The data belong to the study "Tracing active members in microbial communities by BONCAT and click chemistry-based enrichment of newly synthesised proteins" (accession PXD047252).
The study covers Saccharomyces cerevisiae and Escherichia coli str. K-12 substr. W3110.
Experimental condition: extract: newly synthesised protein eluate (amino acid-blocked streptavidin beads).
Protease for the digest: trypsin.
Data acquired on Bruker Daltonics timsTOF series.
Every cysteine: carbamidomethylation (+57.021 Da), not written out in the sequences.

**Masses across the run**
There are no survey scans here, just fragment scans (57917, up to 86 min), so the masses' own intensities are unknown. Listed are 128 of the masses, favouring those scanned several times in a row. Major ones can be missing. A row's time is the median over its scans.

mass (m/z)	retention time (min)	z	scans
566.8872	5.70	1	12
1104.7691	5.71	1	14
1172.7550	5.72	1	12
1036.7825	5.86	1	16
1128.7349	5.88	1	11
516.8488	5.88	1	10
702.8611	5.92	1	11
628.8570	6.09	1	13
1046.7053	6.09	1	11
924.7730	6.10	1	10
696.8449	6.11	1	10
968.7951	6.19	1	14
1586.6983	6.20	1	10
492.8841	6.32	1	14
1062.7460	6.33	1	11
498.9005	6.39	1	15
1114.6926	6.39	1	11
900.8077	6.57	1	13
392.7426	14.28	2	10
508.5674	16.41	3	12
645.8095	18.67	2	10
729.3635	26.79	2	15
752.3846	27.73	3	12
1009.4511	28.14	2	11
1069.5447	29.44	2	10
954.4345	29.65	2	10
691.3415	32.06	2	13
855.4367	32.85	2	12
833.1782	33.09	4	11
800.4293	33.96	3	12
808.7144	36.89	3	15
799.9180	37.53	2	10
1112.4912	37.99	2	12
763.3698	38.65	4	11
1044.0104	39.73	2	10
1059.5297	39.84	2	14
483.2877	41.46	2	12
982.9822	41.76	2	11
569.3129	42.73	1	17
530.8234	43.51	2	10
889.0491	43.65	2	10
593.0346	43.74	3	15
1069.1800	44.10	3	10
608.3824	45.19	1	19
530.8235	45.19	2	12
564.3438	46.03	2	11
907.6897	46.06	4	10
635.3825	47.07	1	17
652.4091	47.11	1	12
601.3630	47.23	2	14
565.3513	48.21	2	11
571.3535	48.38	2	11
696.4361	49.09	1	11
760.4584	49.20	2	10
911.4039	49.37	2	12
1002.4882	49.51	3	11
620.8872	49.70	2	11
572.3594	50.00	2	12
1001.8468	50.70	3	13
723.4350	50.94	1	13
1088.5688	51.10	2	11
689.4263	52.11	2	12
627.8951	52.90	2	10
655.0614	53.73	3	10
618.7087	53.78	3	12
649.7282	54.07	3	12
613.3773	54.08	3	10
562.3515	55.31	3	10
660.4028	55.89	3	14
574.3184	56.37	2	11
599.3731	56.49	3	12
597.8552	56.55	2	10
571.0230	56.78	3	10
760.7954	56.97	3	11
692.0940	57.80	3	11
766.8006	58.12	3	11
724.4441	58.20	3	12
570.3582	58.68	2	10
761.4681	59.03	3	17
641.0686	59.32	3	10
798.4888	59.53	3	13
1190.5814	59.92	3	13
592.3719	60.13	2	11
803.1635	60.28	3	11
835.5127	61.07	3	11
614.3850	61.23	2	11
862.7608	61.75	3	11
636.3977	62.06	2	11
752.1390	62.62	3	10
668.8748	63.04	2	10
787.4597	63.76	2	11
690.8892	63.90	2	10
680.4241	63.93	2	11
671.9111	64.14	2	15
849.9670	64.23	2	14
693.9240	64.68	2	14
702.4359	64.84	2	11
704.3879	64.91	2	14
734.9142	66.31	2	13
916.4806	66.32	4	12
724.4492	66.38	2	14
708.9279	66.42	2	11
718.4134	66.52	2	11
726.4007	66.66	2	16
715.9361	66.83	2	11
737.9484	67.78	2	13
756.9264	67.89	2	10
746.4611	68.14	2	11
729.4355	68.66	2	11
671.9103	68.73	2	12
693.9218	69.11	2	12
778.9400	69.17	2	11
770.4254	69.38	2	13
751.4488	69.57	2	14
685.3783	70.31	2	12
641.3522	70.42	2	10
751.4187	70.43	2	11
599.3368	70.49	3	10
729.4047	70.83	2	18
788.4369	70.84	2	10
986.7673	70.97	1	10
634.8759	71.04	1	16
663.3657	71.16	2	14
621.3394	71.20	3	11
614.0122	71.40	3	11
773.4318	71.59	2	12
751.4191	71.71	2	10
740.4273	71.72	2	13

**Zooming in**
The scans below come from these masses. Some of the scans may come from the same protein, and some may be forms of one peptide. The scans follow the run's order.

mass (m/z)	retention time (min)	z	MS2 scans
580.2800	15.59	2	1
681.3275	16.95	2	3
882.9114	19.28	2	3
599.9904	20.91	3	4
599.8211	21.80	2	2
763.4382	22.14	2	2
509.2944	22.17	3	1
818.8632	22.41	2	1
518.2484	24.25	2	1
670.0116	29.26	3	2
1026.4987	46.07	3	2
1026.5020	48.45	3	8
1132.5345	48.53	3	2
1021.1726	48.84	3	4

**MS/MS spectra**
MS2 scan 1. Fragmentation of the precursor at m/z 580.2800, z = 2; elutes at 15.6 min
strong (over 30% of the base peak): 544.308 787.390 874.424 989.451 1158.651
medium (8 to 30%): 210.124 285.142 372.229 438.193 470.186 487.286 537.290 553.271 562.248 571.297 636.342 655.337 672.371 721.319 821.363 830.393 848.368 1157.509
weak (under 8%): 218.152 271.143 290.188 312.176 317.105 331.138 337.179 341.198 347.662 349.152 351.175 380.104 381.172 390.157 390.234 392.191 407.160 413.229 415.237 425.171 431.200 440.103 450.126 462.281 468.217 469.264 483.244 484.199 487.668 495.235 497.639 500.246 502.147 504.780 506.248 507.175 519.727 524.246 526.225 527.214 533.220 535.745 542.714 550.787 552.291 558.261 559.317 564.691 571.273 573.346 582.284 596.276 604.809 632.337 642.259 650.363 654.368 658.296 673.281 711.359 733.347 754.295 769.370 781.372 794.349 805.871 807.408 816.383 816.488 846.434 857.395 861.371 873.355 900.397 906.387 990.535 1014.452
Call: GLDSDQGPTAAK
Probability: 99%
Alternative assignments: none found
Source protein: Leu/Ile/Val-binding protein (livJ, P0AD98)
Interpreted peaks: 218.152: y2; 372.229: y4-H2O; 390.234: y4; 470.186: b5-H2O; 487.286: y5; 495.235: y10(2+); 544.308: y6; 571.273: p-H2O(2+); 655.337: y7-NH3; 672.371: y7; 673.281: b7; 787.390: y8; 857.395: y9-NH3; 874.424: y9; 989.451: y10

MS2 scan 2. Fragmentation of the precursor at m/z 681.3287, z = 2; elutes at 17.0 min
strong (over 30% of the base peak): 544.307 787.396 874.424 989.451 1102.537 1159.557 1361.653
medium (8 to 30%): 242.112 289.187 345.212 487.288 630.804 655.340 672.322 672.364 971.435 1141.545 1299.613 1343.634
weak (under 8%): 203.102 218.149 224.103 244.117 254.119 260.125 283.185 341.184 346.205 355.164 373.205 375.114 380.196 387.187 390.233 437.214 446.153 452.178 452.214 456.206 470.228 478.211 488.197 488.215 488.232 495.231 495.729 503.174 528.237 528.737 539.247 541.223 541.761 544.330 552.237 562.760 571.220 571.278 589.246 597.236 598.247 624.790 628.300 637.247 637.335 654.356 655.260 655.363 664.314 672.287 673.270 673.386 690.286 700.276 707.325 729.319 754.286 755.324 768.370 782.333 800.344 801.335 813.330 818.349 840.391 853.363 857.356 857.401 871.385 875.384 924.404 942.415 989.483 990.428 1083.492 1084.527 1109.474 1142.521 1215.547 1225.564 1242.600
Relative to scan 1, this peptide measures about 202.10 Da heavier. Shared peaks include scan 1's y4, y5, y6, y7, y8, y9, y10 and y10(2+). Shifted by that mass: scan 1's b7 to 875.384 (b9 here).
Call: TTGLDSDQGPTAAK
Probability: 99%
Alternative assignments: none found
Source protein: Leu/Ile/Val-binding protein (livJ, P0AD98)
Interpreted peaks: 203.102: b2; 218.149: y2; 242.112: b3-H2O; 260.125: b3; 289.187: y3; 341.184: internal PTAA; 345.212: a4; 373.205: b4; 387.187: internal TGLD; 390.233: y4; 446.153: internal DSDQ; 470.228: b5-H2O; 487.288: y5; 488.232: b5; 495.231: y10(2+); 544.307: y6; 571.278: y12-H2O(2+); 630.804: y13(2+); 654.356: y7-H2O; 655.340: y7-NH3; 672.287: b7-H2O; 672.322: p-H2O(2+); 672.364: y7; 690.286: b7; 787.396: y8; 800.344: b8-H2O; 801.335: b8-NH3; 818.349: b8; 857.356: b9-H2O; 857.401: y9-NH3; 874.424: y9; 875.384: b9; 971.435: y10-H2O; 989.451: y10; 1084.527: y11-H2O; 1102.537: y11; 1141.545: y12-H2O; 1142.521: y12-NH3; 1159.557: y12; 1215.547: b13; 1242.600: y13-H2O; 1361.653: p

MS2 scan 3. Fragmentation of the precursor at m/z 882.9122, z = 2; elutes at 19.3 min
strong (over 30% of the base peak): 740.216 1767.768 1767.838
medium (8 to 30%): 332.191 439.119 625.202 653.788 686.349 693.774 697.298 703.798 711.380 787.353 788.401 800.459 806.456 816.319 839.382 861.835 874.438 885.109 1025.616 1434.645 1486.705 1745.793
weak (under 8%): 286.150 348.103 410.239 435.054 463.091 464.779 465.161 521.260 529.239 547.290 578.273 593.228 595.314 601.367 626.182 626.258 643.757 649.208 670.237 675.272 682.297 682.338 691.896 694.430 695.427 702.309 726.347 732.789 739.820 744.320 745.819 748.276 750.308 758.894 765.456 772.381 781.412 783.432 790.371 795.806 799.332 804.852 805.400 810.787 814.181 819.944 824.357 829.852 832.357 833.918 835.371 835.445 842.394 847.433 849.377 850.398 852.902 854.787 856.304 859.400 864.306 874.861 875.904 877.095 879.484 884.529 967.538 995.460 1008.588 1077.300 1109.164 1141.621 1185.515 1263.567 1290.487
Call: YDDACDPKQAVAVANK
Probability: 99%
Alternative assignments: none found
Source protein: Leu/Ile/Val-binding protein (livJ, P0AD98) (or a close relative)
Interpreted peaks: 332.191: y3; 464.779: y9(2+); 465.161: b4; 601.367: y6; 625.202: b5; 686.349: y13(2+); 740.216: b6; 744.320: b14-NH3(2+); 783.432: y8-NH3; 800.459: y8; 1008.588: y10-NH3; 1025.616: y10; 1486.705: y14

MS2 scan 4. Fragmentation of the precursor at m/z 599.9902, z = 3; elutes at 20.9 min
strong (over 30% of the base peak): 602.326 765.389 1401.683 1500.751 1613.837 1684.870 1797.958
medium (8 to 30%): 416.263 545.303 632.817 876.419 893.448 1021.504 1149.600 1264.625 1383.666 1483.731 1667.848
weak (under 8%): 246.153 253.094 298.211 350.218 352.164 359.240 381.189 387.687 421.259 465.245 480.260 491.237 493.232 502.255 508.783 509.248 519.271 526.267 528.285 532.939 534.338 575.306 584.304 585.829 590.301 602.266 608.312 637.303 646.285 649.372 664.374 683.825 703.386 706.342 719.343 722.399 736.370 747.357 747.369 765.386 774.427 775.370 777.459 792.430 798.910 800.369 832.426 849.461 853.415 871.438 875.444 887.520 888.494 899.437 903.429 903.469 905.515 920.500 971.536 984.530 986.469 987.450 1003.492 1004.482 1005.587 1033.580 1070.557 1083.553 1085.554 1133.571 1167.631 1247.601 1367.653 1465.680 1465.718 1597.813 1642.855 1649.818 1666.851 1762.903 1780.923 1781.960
Call: IAIVHDKQQYGEGLAR
Probability: 99%
Alternative assignments: none found
Source protein: Leu/Ile/Val-binding protein (livJ, P0AD98)
Interpreted peaks: 246.153: y2; 253.094: internal HD; 298.211: b3; 350.218: internal IVH; 359.240: y3; 381.189: internal HDK; 416.263: y4; 465.245: internal IVHD; 502.255: y9-H2O(2+); 508.783: b9-NH3(2+); 509.248: internal HDKQ; 534.338: b5; 545.303: y5; 575.306: y10(2+); 602.326: y6; 632.817: y11(2+); 649.372: b6; 747.369: y7-H2O; 765.389: y7; 777.459: b7; 798.910: y14-NH3(2+); 875.444: y8-H2O; 876.419: y8-NH3; 887.520: b8-H2O; 888.494: b8-NH3; 893.448: y8; 905.515: b8; 1003.492: y9-H2O; 1004.482: y9-NH3; 1005.587: a9; 1021.504: y9; 1033.580: b9; 1149.600: y10; 1247.601: y11-NH3; 1264.625: y11; 1383.666: y12-H2O; 1401.683: y12; 1483.731: y13-NH3; 1500.751: y13; 1613.837: y14; 1666.851: y15-H2O; 1667.848: y15-NH3; 1684.870: y15; 1797.958: p

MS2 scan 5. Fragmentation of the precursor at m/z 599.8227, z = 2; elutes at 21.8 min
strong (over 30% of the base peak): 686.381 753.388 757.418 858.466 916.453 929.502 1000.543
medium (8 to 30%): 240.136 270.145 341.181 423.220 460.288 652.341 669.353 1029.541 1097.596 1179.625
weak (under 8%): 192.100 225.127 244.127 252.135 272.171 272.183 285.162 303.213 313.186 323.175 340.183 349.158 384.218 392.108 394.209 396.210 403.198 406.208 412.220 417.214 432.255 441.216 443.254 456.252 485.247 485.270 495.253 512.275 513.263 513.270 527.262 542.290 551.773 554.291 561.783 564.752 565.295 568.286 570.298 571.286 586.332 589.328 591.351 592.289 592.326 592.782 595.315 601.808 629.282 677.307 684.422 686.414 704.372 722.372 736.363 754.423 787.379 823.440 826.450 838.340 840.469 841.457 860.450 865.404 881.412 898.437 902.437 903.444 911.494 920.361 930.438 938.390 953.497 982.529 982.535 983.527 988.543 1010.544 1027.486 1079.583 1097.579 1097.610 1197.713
Call: TPAATAPELTAR
Probability: 99%
Alternative assignments: none found
Source protein: Leu/Ile/Val-binding protein (livJ, P0AD98)
Interpreted peaks: 240.136: internal PAA; 244.127: internal AAT; 252.135: b3-H2O; 270.145: b3; 313.186: a4; 323.175: b4-H2O; 341.181: b4; 412.220: internal PAATA; 443.254: y4-NH3; 456.252: y9-H2O(2+); 460.288: y4; 485.270: a6; 495.253: b6-H2O; 512.275: internal PELTA; 513.270: b6; 589.328: y5; 669.353: y6-NH3; 686.381: y6; 757.418: y7; 840.469: y8-H2O; 858.466: y8; 911.494: y9-H2O; 929.502: y9; 953.497: b10; 982.529: y10-H2O; 983.527: y10-NH3; 1000.543: y10; 1079.583: y11-H2O; 1097.596: y11

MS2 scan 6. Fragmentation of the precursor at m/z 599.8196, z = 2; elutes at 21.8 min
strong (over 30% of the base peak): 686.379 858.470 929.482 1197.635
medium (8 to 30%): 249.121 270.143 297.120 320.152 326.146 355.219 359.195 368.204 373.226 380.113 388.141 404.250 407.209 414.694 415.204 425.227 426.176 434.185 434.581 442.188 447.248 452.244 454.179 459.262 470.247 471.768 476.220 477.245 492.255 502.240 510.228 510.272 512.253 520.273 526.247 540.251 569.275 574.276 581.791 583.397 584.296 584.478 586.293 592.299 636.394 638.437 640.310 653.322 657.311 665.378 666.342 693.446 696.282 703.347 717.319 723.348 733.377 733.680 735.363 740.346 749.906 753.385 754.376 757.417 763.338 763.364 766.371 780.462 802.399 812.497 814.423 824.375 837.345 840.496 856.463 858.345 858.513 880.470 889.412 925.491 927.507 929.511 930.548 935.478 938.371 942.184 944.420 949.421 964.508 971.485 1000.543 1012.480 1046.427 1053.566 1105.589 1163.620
Same precursor as scan 5 and at about the same time. Recurring here: that scan's b3, y6, y7, y8, y9 and y10.
Call: TPAATAPELTAR
Probability: 80%
Alternative assignments: something else (20%)
Source protein: Leu/Ile/Val-binding protein (livJ, P0AD98), if the peptide is right
Interpreted peaks: 270.143: b3; 492.255: y10-NH3(2+); 592.299: b7-H2O; 686.379: y6; 757.417: y7; 858.470: y8; 929.511: y9; 935.478: b10-H2O; 1000.543: y10

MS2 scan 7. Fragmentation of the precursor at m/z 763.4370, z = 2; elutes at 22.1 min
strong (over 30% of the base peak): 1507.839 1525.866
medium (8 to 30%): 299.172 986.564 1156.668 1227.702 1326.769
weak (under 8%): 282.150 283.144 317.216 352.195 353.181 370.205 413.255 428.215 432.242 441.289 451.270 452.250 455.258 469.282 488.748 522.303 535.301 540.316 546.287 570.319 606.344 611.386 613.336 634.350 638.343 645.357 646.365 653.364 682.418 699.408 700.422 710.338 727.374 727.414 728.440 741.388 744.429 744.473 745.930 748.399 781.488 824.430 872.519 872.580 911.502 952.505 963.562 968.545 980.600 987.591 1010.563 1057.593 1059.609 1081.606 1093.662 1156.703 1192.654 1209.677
Call: QAVAVANKVVNDGIK
Probability: 99%
Alternative assignments: none found
Source protein: Leu/Ile/Val-binding protein (livJ, P0AD98)
Interpreted peaks: 282.150: b3-NH3; 299.172: b3; 317.216: y3; 352.195: b4-H2O; 353.181: b4-NH3; 370.205: b4; 428.215: internal VVND; 432.242: y4; 451.270: b5-H2O; 452.250: b5-NH3; 469.282: b5; 522.303: b6-H2O; 540.316: b6; 546.287: y5; 570.319: y11-NH3(2+); 645.357: y6; 699.408: y14(2+); 744.429: y7; 872.519: y8; 963.562: b10-NH3; 968.545: y9-H2O; 980.600: b10; 986.564: y9; 1057.593: y10; 1156.668: y11; 1192.654: b12-NH3; 1209.677: b12; 1227.702: y12; 1326.769: y13; 1525.866: p

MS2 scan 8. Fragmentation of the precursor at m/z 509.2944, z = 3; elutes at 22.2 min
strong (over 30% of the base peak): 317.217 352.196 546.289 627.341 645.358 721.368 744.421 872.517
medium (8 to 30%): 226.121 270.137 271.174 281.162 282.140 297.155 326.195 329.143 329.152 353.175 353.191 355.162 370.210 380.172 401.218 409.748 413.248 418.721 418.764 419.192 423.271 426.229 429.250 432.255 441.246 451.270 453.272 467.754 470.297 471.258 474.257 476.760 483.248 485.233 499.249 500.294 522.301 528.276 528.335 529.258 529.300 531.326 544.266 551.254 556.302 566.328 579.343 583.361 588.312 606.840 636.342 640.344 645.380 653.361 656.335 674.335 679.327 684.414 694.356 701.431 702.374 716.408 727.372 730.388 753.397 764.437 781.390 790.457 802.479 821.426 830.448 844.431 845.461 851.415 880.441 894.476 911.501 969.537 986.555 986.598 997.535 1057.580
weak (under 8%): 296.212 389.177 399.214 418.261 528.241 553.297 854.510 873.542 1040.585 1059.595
Same neutral mass as scan 7, in a different charge state and at about the same time. Recurring here: that scan's b4, y3, y5, y6, y7, y8, y9 and y10.
Call: QAVAVANKVVNDGIK
Probability: 99%
Alternative assignments: none found
Source protein: Leu/Ile/Val-binding protein (livJ, P0AD98)
Interpreted peaks: 271.174: a3; 281.162: b3-H2O; 282.140: b3-NH3; 317.217: y3; 329.143: internal VND; 352.196: b4-H2O; 353.175: b4-NH3; 370.210: b4; 413.248: internal VANK; 432.255: b9-H2O(2+); 451.270: b5-H2O; 522.301: b6-H2O; 528.276: y5-H2O; 529.258: y5-NH3; 529.300: y10(2+); 546.289: y5; 627.341: y6-H2O; 636.342: b7-H2O; 645.358: y6; 744.421: y7; 764.437: b8-H2O; 854.510: y8-H2O; 872.517: y8; 969.537: y9-NH3; 986.555: y9; 1040.585: y10-NH3; 1057.580: y10

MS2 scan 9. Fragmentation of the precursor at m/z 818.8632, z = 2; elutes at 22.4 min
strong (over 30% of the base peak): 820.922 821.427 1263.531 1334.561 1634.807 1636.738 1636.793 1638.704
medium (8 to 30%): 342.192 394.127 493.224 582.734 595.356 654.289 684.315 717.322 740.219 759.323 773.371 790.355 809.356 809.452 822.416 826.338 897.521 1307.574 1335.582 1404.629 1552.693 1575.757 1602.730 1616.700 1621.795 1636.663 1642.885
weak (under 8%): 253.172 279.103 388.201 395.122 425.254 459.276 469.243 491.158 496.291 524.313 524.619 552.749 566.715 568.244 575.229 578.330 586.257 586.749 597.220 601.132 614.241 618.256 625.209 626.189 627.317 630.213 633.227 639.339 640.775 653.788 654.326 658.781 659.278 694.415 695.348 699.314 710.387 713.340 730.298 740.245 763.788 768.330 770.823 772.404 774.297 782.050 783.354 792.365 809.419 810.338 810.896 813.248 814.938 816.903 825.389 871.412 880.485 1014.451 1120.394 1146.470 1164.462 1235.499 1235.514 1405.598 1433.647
Call: YDDACDPKQAVAVAN
Probability: 99%
Alternative assignments: none found
Source protein: Leu/Ile/Val-binding protein (livJ, P0AD98) (or a close relative)
Interpreted peaks: 279.103: b2; 394.127: b3; 582.734: b10(2+); 658.781: b12-H2O(2+); 659.278: b12-NH3(2+); 717.322: b13(2+); 740.219: b6; 810.338: p-NH3(2+); 880.485: y9-NH3; 897.521: y9; 1146.470: b10-H2O; 1164.462: b10; 1263.531: b11; 1334.561: b12; 1433.647: b13; 1636.738: p

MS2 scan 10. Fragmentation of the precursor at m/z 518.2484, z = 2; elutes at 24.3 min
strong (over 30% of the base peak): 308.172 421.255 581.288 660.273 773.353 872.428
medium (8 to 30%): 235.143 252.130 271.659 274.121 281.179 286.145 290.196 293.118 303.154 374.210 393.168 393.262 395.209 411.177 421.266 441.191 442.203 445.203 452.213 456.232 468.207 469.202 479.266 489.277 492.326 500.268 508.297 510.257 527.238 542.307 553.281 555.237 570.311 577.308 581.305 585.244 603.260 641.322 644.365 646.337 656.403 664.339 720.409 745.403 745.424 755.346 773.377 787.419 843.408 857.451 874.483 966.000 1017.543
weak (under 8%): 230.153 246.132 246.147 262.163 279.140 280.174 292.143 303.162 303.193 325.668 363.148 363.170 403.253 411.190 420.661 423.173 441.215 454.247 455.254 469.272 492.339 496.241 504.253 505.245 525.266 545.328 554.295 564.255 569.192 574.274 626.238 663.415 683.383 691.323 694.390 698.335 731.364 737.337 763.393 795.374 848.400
Call: YVIGHLCSS
Probability: 99%
Alternative assignments: none found
Source protein: Leu/Ile/Val-binding protein (livJ, P0AD98) (or a close relative)
Interpreted peaks: 235.143: a2; 308.172: internal IGH; 411.177: internal HLC; 421.255: internal IGHL; 542.307: a5; 570.311: b5; 585.244: y5-H2O; 603.260: y5; 660.273: y6; 683.383: b6; 755.346: y7-H2O; 773.353: y7; 843.408: b7; 872.428: y8

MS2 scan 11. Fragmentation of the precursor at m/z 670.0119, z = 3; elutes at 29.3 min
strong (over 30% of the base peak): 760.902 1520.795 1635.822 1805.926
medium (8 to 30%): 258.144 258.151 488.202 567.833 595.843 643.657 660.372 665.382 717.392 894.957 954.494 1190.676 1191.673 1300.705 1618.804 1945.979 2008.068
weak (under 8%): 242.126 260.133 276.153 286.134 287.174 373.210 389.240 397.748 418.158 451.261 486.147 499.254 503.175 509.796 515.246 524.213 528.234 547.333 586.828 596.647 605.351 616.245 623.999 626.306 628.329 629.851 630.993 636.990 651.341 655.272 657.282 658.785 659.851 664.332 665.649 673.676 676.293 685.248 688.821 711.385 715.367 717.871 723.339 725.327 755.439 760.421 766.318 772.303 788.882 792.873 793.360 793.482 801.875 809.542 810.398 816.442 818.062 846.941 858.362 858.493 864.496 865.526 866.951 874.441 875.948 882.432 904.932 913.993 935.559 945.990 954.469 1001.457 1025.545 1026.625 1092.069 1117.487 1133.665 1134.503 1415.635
Against scan 2, this peptide measures about 646.37 Da heavier. Recurring here: scan 2's b4. Moved by the same mass: scan 2's y3 to 935.559 (y8 here), y5 to 1133.665 (y10 here), y6 to 1190.676 (y11 here), y9 to 1520.795 (y14 here), y10 to 1635.822 (y15 here).
Call: TTGLDSDQGPTAAKYILEK
Probability: 99%
Alternative assignments: none found
Source protein: Leu/Ile/Val-binding protein (livJ, P0AD98)
Interpreted peaks: 258.144: y2-H2O; 276.153: y2; 373.210: b4; 389.240: y3; 509.796: y9-H2O(2+); 595.843: y11(2+); 664.332: p-NH3(3+); 665.382: y5; 717.392: y13(2+); 760.902: y14(2+); 793.482: y6; 801.875: b16-NH3(2+); 810.398: b16(2+); 866.951: b17(2+); 894.957: y17-NH3(2+); 935.559: y8; 1133.665: y10; 1190.676: y11; 1520.795: y14; 1618.804: y15-NH3; 1635.822: y15; 1805.926: y17

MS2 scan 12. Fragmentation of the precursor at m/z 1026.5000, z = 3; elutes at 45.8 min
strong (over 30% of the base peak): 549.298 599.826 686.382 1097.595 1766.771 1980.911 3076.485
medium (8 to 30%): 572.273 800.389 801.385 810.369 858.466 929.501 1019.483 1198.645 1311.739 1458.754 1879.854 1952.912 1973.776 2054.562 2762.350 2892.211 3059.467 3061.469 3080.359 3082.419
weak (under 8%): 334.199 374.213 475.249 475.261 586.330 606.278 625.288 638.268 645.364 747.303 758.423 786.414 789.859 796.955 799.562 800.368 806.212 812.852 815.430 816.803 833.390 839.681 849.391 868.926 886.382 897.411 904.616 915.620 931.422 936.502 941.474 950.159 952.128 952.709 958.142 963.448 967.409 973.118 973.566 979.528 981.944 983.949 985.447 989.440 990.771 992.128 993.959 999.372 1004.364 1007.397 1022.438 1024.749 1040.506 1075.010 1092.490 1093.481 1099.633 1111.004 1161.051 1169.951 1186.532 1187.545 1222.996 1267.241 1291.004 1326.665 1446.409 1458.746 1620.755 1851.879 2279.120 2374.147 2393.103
Against scan 5, this peptide measures about 1878.85 Da heavier. Shared peaks include scan 5's y6, y8, y9 and y11.
Call: STQPASDIYEDEGILM(+15.99)ITPAATAPELTAR
Probability: 90%
Alternative assignments: none found
Source protein: Leu/Ile/Val-binding protein (livJ, P0AD98)
Interpreted peaks: 374.213: internal ILM(+15.99); 549.298: y11(2+); 572.273: b6; 599.826: y12(2+); 686.382: y6; 786.414: y15(2+); 800.368: b8; 858.466: y8; 929.501: y9; 963.448: b9; 1092.490: b10; 1097.595: y11; 1198.645: y12; 1311.739: y13; 1458.754: y14; 1766.771: b16; 1879.854: b17; 1952.912: a18; 1980.911: b18; 2374.147: b23-H2O

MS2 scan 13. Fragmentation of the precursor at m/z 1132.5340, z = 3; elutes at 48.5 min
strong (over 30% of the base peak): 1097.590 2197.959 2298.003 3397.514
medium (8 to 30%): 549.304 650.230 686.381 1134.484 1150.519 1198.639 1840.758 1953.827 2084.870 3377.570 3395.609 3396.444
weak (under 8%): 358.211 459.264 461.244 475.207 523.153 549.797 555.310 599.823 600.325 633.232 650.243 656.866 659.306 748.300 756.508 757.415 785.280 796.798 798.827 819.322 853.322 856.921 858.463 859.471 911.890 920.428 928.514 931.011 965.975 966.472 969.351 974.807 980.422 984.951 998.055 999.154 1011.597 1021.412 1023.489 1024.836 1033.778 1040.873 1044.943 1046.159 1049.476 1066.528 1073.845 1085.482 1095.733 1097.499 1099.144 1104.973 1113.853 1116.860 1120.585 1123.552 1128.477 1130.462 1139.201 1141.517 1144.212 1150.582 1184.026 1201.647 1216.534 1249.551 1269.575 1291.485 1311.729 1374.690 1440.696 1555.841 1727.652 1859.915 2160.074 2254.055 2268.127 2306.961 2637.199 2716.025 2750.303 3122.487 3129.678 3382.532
Compared with scan 5, this peptide measures about 2196.95 Da heavier. The peaks in common include that scan's y6, y7, y8 and y11.
Call: CSSSTQPASDIYEDEGILMITPAATAPELTAR
Probability: 90%
Alternative assignments: none found
Source protein: Leu/Ile/Val-binding protein (livJ, P0AD98)
Interpreted peaks: 459.264: internal LMIT; 549.304: y11(2+); 599.823: y12(2+); 600.325: y12(2+) M+1; 633.232: b6-H2O; 686.381: y6; 748.300: b7; 757.415: y7; 819.322: b8; 858.463: y8; 1097.590: y11; 1134.484: b11; 1198.639: y12; 1311.729: y13; 1555.841: y15; 1727.652: b16; 1840.758: b17; 1953.827: b18; 2084.870: b19; 2197.959: b20

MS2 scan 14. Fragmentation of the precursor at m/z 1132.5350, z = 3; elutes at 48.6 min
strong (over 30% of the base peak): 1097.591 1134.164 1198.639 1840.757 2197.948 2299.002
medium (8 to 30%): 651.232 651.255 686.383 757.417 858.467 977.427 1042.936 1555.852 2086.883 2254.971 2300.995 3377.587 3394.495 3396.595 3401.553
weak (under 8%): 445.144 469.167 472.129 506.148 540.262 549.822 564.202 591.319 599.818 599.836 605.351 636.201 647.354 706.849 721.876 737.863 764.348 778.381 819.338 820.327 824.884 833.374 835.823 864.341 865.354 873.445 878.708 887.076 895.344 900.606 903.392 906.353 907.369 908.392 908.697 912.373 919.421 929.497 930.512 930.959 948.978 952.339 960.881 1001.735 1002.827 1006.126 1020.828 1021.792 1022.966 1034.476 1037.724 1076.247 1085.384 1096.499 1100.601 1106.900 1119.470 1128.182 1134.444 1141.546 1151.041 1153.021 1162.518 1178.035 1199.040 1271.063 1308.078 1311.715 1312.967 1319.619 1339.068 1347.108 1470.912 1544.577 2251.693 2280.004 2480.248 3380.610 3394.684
The same precursor as scan 13 and at about the same time. Shared peaks include scan 13's y6, y7, y8, y11, y12, y12(2+), y13 and y15.
Call: CSSSTQPASDIYEDEGILMITPAATAPELTAR
Probability: 90%
Alternative assignments: none found
Source protein: Leu/Ile/Val-binding protein (livJ, P0AD98)
Interpreted peaks: 591.319: y12-NH3(2+); 599.818: y12(2+); 647.354: y13-H2O(2+); 651.232: b6; 686.383: y6; 721.876: y14(2+); 757.417: y7; 819.338: b8; 858.467: y8; 906.353: b9; 929.497: y9; 1097.591: y11; 1198.639: y12; 1311.715: y13; 1555.852: y15; 1840.757: b17; 2197.948: b20; 2299.002: b21

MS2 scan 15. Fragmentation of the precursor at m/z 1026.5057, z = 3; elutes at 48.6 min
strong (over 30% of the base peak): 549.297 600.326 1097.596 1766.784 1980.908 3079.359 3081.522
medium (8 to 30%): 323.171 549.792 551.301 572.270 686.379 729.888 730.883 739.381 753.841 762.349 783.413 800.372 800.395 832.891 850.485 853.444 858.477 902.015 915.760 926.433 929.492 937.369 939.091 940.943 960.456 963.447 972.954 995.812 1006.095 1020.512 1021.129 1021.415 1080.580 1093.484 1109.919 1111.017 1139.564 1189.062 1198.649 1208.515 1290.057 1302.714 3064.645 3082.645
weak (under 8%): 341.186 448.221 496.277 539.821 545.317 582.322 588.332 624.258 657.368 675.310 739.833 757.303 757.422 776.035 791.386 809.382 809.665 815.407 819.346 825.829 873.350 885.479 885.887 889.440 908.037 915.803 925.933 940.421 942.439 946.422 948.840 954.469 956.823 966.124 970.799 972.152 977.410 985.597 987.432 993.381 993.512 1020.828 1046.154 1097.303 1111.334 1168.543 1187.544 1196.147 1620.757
The same precursor as scan 12, but 3 min later. Recurring here: that scan's b16, b18, y6, y8, y9, y11, y11(2+) and y12.
Call: STQPASDIYEDEGILM(+15.99)ITPAATAPELTAR
Probability: 90%
Alternative assignments: none found
Source protein: Leu/Ile/Val-binding protein (livJ, P0AD98)
Interpreted peaks: 549.297: y11(2+); 572.270: b6; 686.379: y6; 729.888: y14(2+); 757.422: y7; 800.372: b8; 858.477: y8; 929.492: y9; 946.422: b9-NH3; 963.447: b9; 993.512: y19(2+); 1020.512: p-H2O(3+); 1020.828: p-NH3(3+); 1080.580: y11-NH3; 1097.596: y11; 1139.564: y21(2+); 1198.649: y12; 1766.784: b16; 1980.908: b18

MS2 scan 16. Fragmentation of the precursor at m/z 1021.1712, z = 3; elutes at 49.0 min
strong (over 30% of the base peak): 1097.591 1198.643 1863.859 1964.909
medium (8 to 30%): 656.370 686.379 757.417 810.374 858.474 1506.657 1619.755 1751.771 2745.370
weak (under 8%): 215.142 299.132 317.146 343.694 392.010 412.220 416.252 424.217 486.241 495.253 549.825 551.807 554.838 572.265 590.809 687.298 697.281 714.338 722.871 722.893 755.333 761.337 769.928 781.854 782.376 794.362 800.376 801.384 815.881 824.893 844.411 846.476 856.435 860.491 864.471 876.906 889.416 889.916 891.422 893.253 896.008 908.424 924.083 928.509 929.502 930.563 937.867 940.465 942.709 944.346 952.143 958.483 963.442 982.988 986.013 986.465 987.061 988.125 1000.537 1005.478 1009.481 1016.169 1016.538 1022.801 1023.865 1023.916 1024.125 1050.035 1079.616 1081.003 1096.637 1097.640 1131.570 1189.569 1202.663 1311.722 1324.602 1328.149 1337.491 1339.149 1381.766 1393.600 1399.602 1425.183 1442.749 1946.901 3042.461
Relative to scan 12, the neutral mass is about 15.99 Da lighter. The peaks in common include that scan's b8, b9, y6, y8, y9, y11, y12 and y13. Shifted by that mass: that scan's b17 to 1863.859, b18 to 1964.909, y14 to 1442.749.
Call: STQPASDIYEDEGILMITPAATAPELTAR
Probability: 99%
Alternative assignments: none found
Source protein: Leu/Ile/Val-binding protein (livJ, P0AD98)
Interpreted peaks: 299.132: b3-H2O; 317.146: b3; 343.694: y6(2+); 412.220: internal PAATA; 572.265: b6; 590.809: y12-H2O(2+); 656.370: y13(2+); 686.379: y6; 687.298: b7; 757.417: y7; 782.376: b8-H2O; 800.376: b8; 858.474: y8; 929.502: y9; 958.483: y27(3+); 963.442: b9; 1000.537: y10; 1050.035: y20(2+); 1097.591: y11; 1131.570: y21(2+); 1198.643: y12; 1311.722: y13; 1442.749: y14; 1506.657: b14; 1619.755: b15; 1863.859: b17; 1946.901: b18-H2O; 1964.909: b18; 2745.370: y26

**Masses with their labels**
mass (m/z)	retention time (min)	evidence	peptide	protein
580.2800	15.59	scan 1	GLDSDQGPTAAK	livJ
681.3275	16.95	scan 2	TTGLDSDQGPTAAK	livJ
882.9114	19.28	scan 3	YDDACDPKQAVAVANK	livJ (or a close relative)
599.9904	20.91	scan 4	IAIVHDKQQYGEGLAR	livJ
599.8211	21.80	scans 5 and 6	TPAATAPELTAR	livJ
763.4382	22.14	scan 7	QAVAVANKVVNDGIK	livJ
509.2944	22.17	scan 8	QAVAVANKVVNDGIK	livJ
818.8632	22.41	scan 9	YDDACDPKQAVAVAN	livJ (or a close relative)
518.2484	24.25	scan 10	YVIGHLCSS	livJ (or a close relative)
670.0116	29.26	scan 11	TTGLDSDQGPTAAKYILEK	livJ
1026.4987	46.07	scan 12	STQPASDIYEDEGILM(+15.99)ITPAATAPELTAR	livJ
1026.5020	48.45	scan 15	STQPASDIYEDEGILM(+15.99)ITPAATAPELTAR	livJ
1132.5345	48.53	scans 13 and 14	CSSSTQPASDIYEDEGILMITPAATAPELTAR	livJ
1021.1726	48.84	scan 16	STQPASDIYEDEGILMITPAATAPELTAR	livJ

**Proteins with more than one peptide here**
- Scans 1, 2, 3, 4, 5, 7, 8, 9, 10, 11, 12, 13, 14, 15 and 16: 11 peptides of Leu/Ile/Val-binding protein (livJ, P0AD98). These scans cover residues 72-132, 140-158 and 164-179 of its 367 residues. 3 of the peptides could also come from a close relative. Scan 6 may belong here too.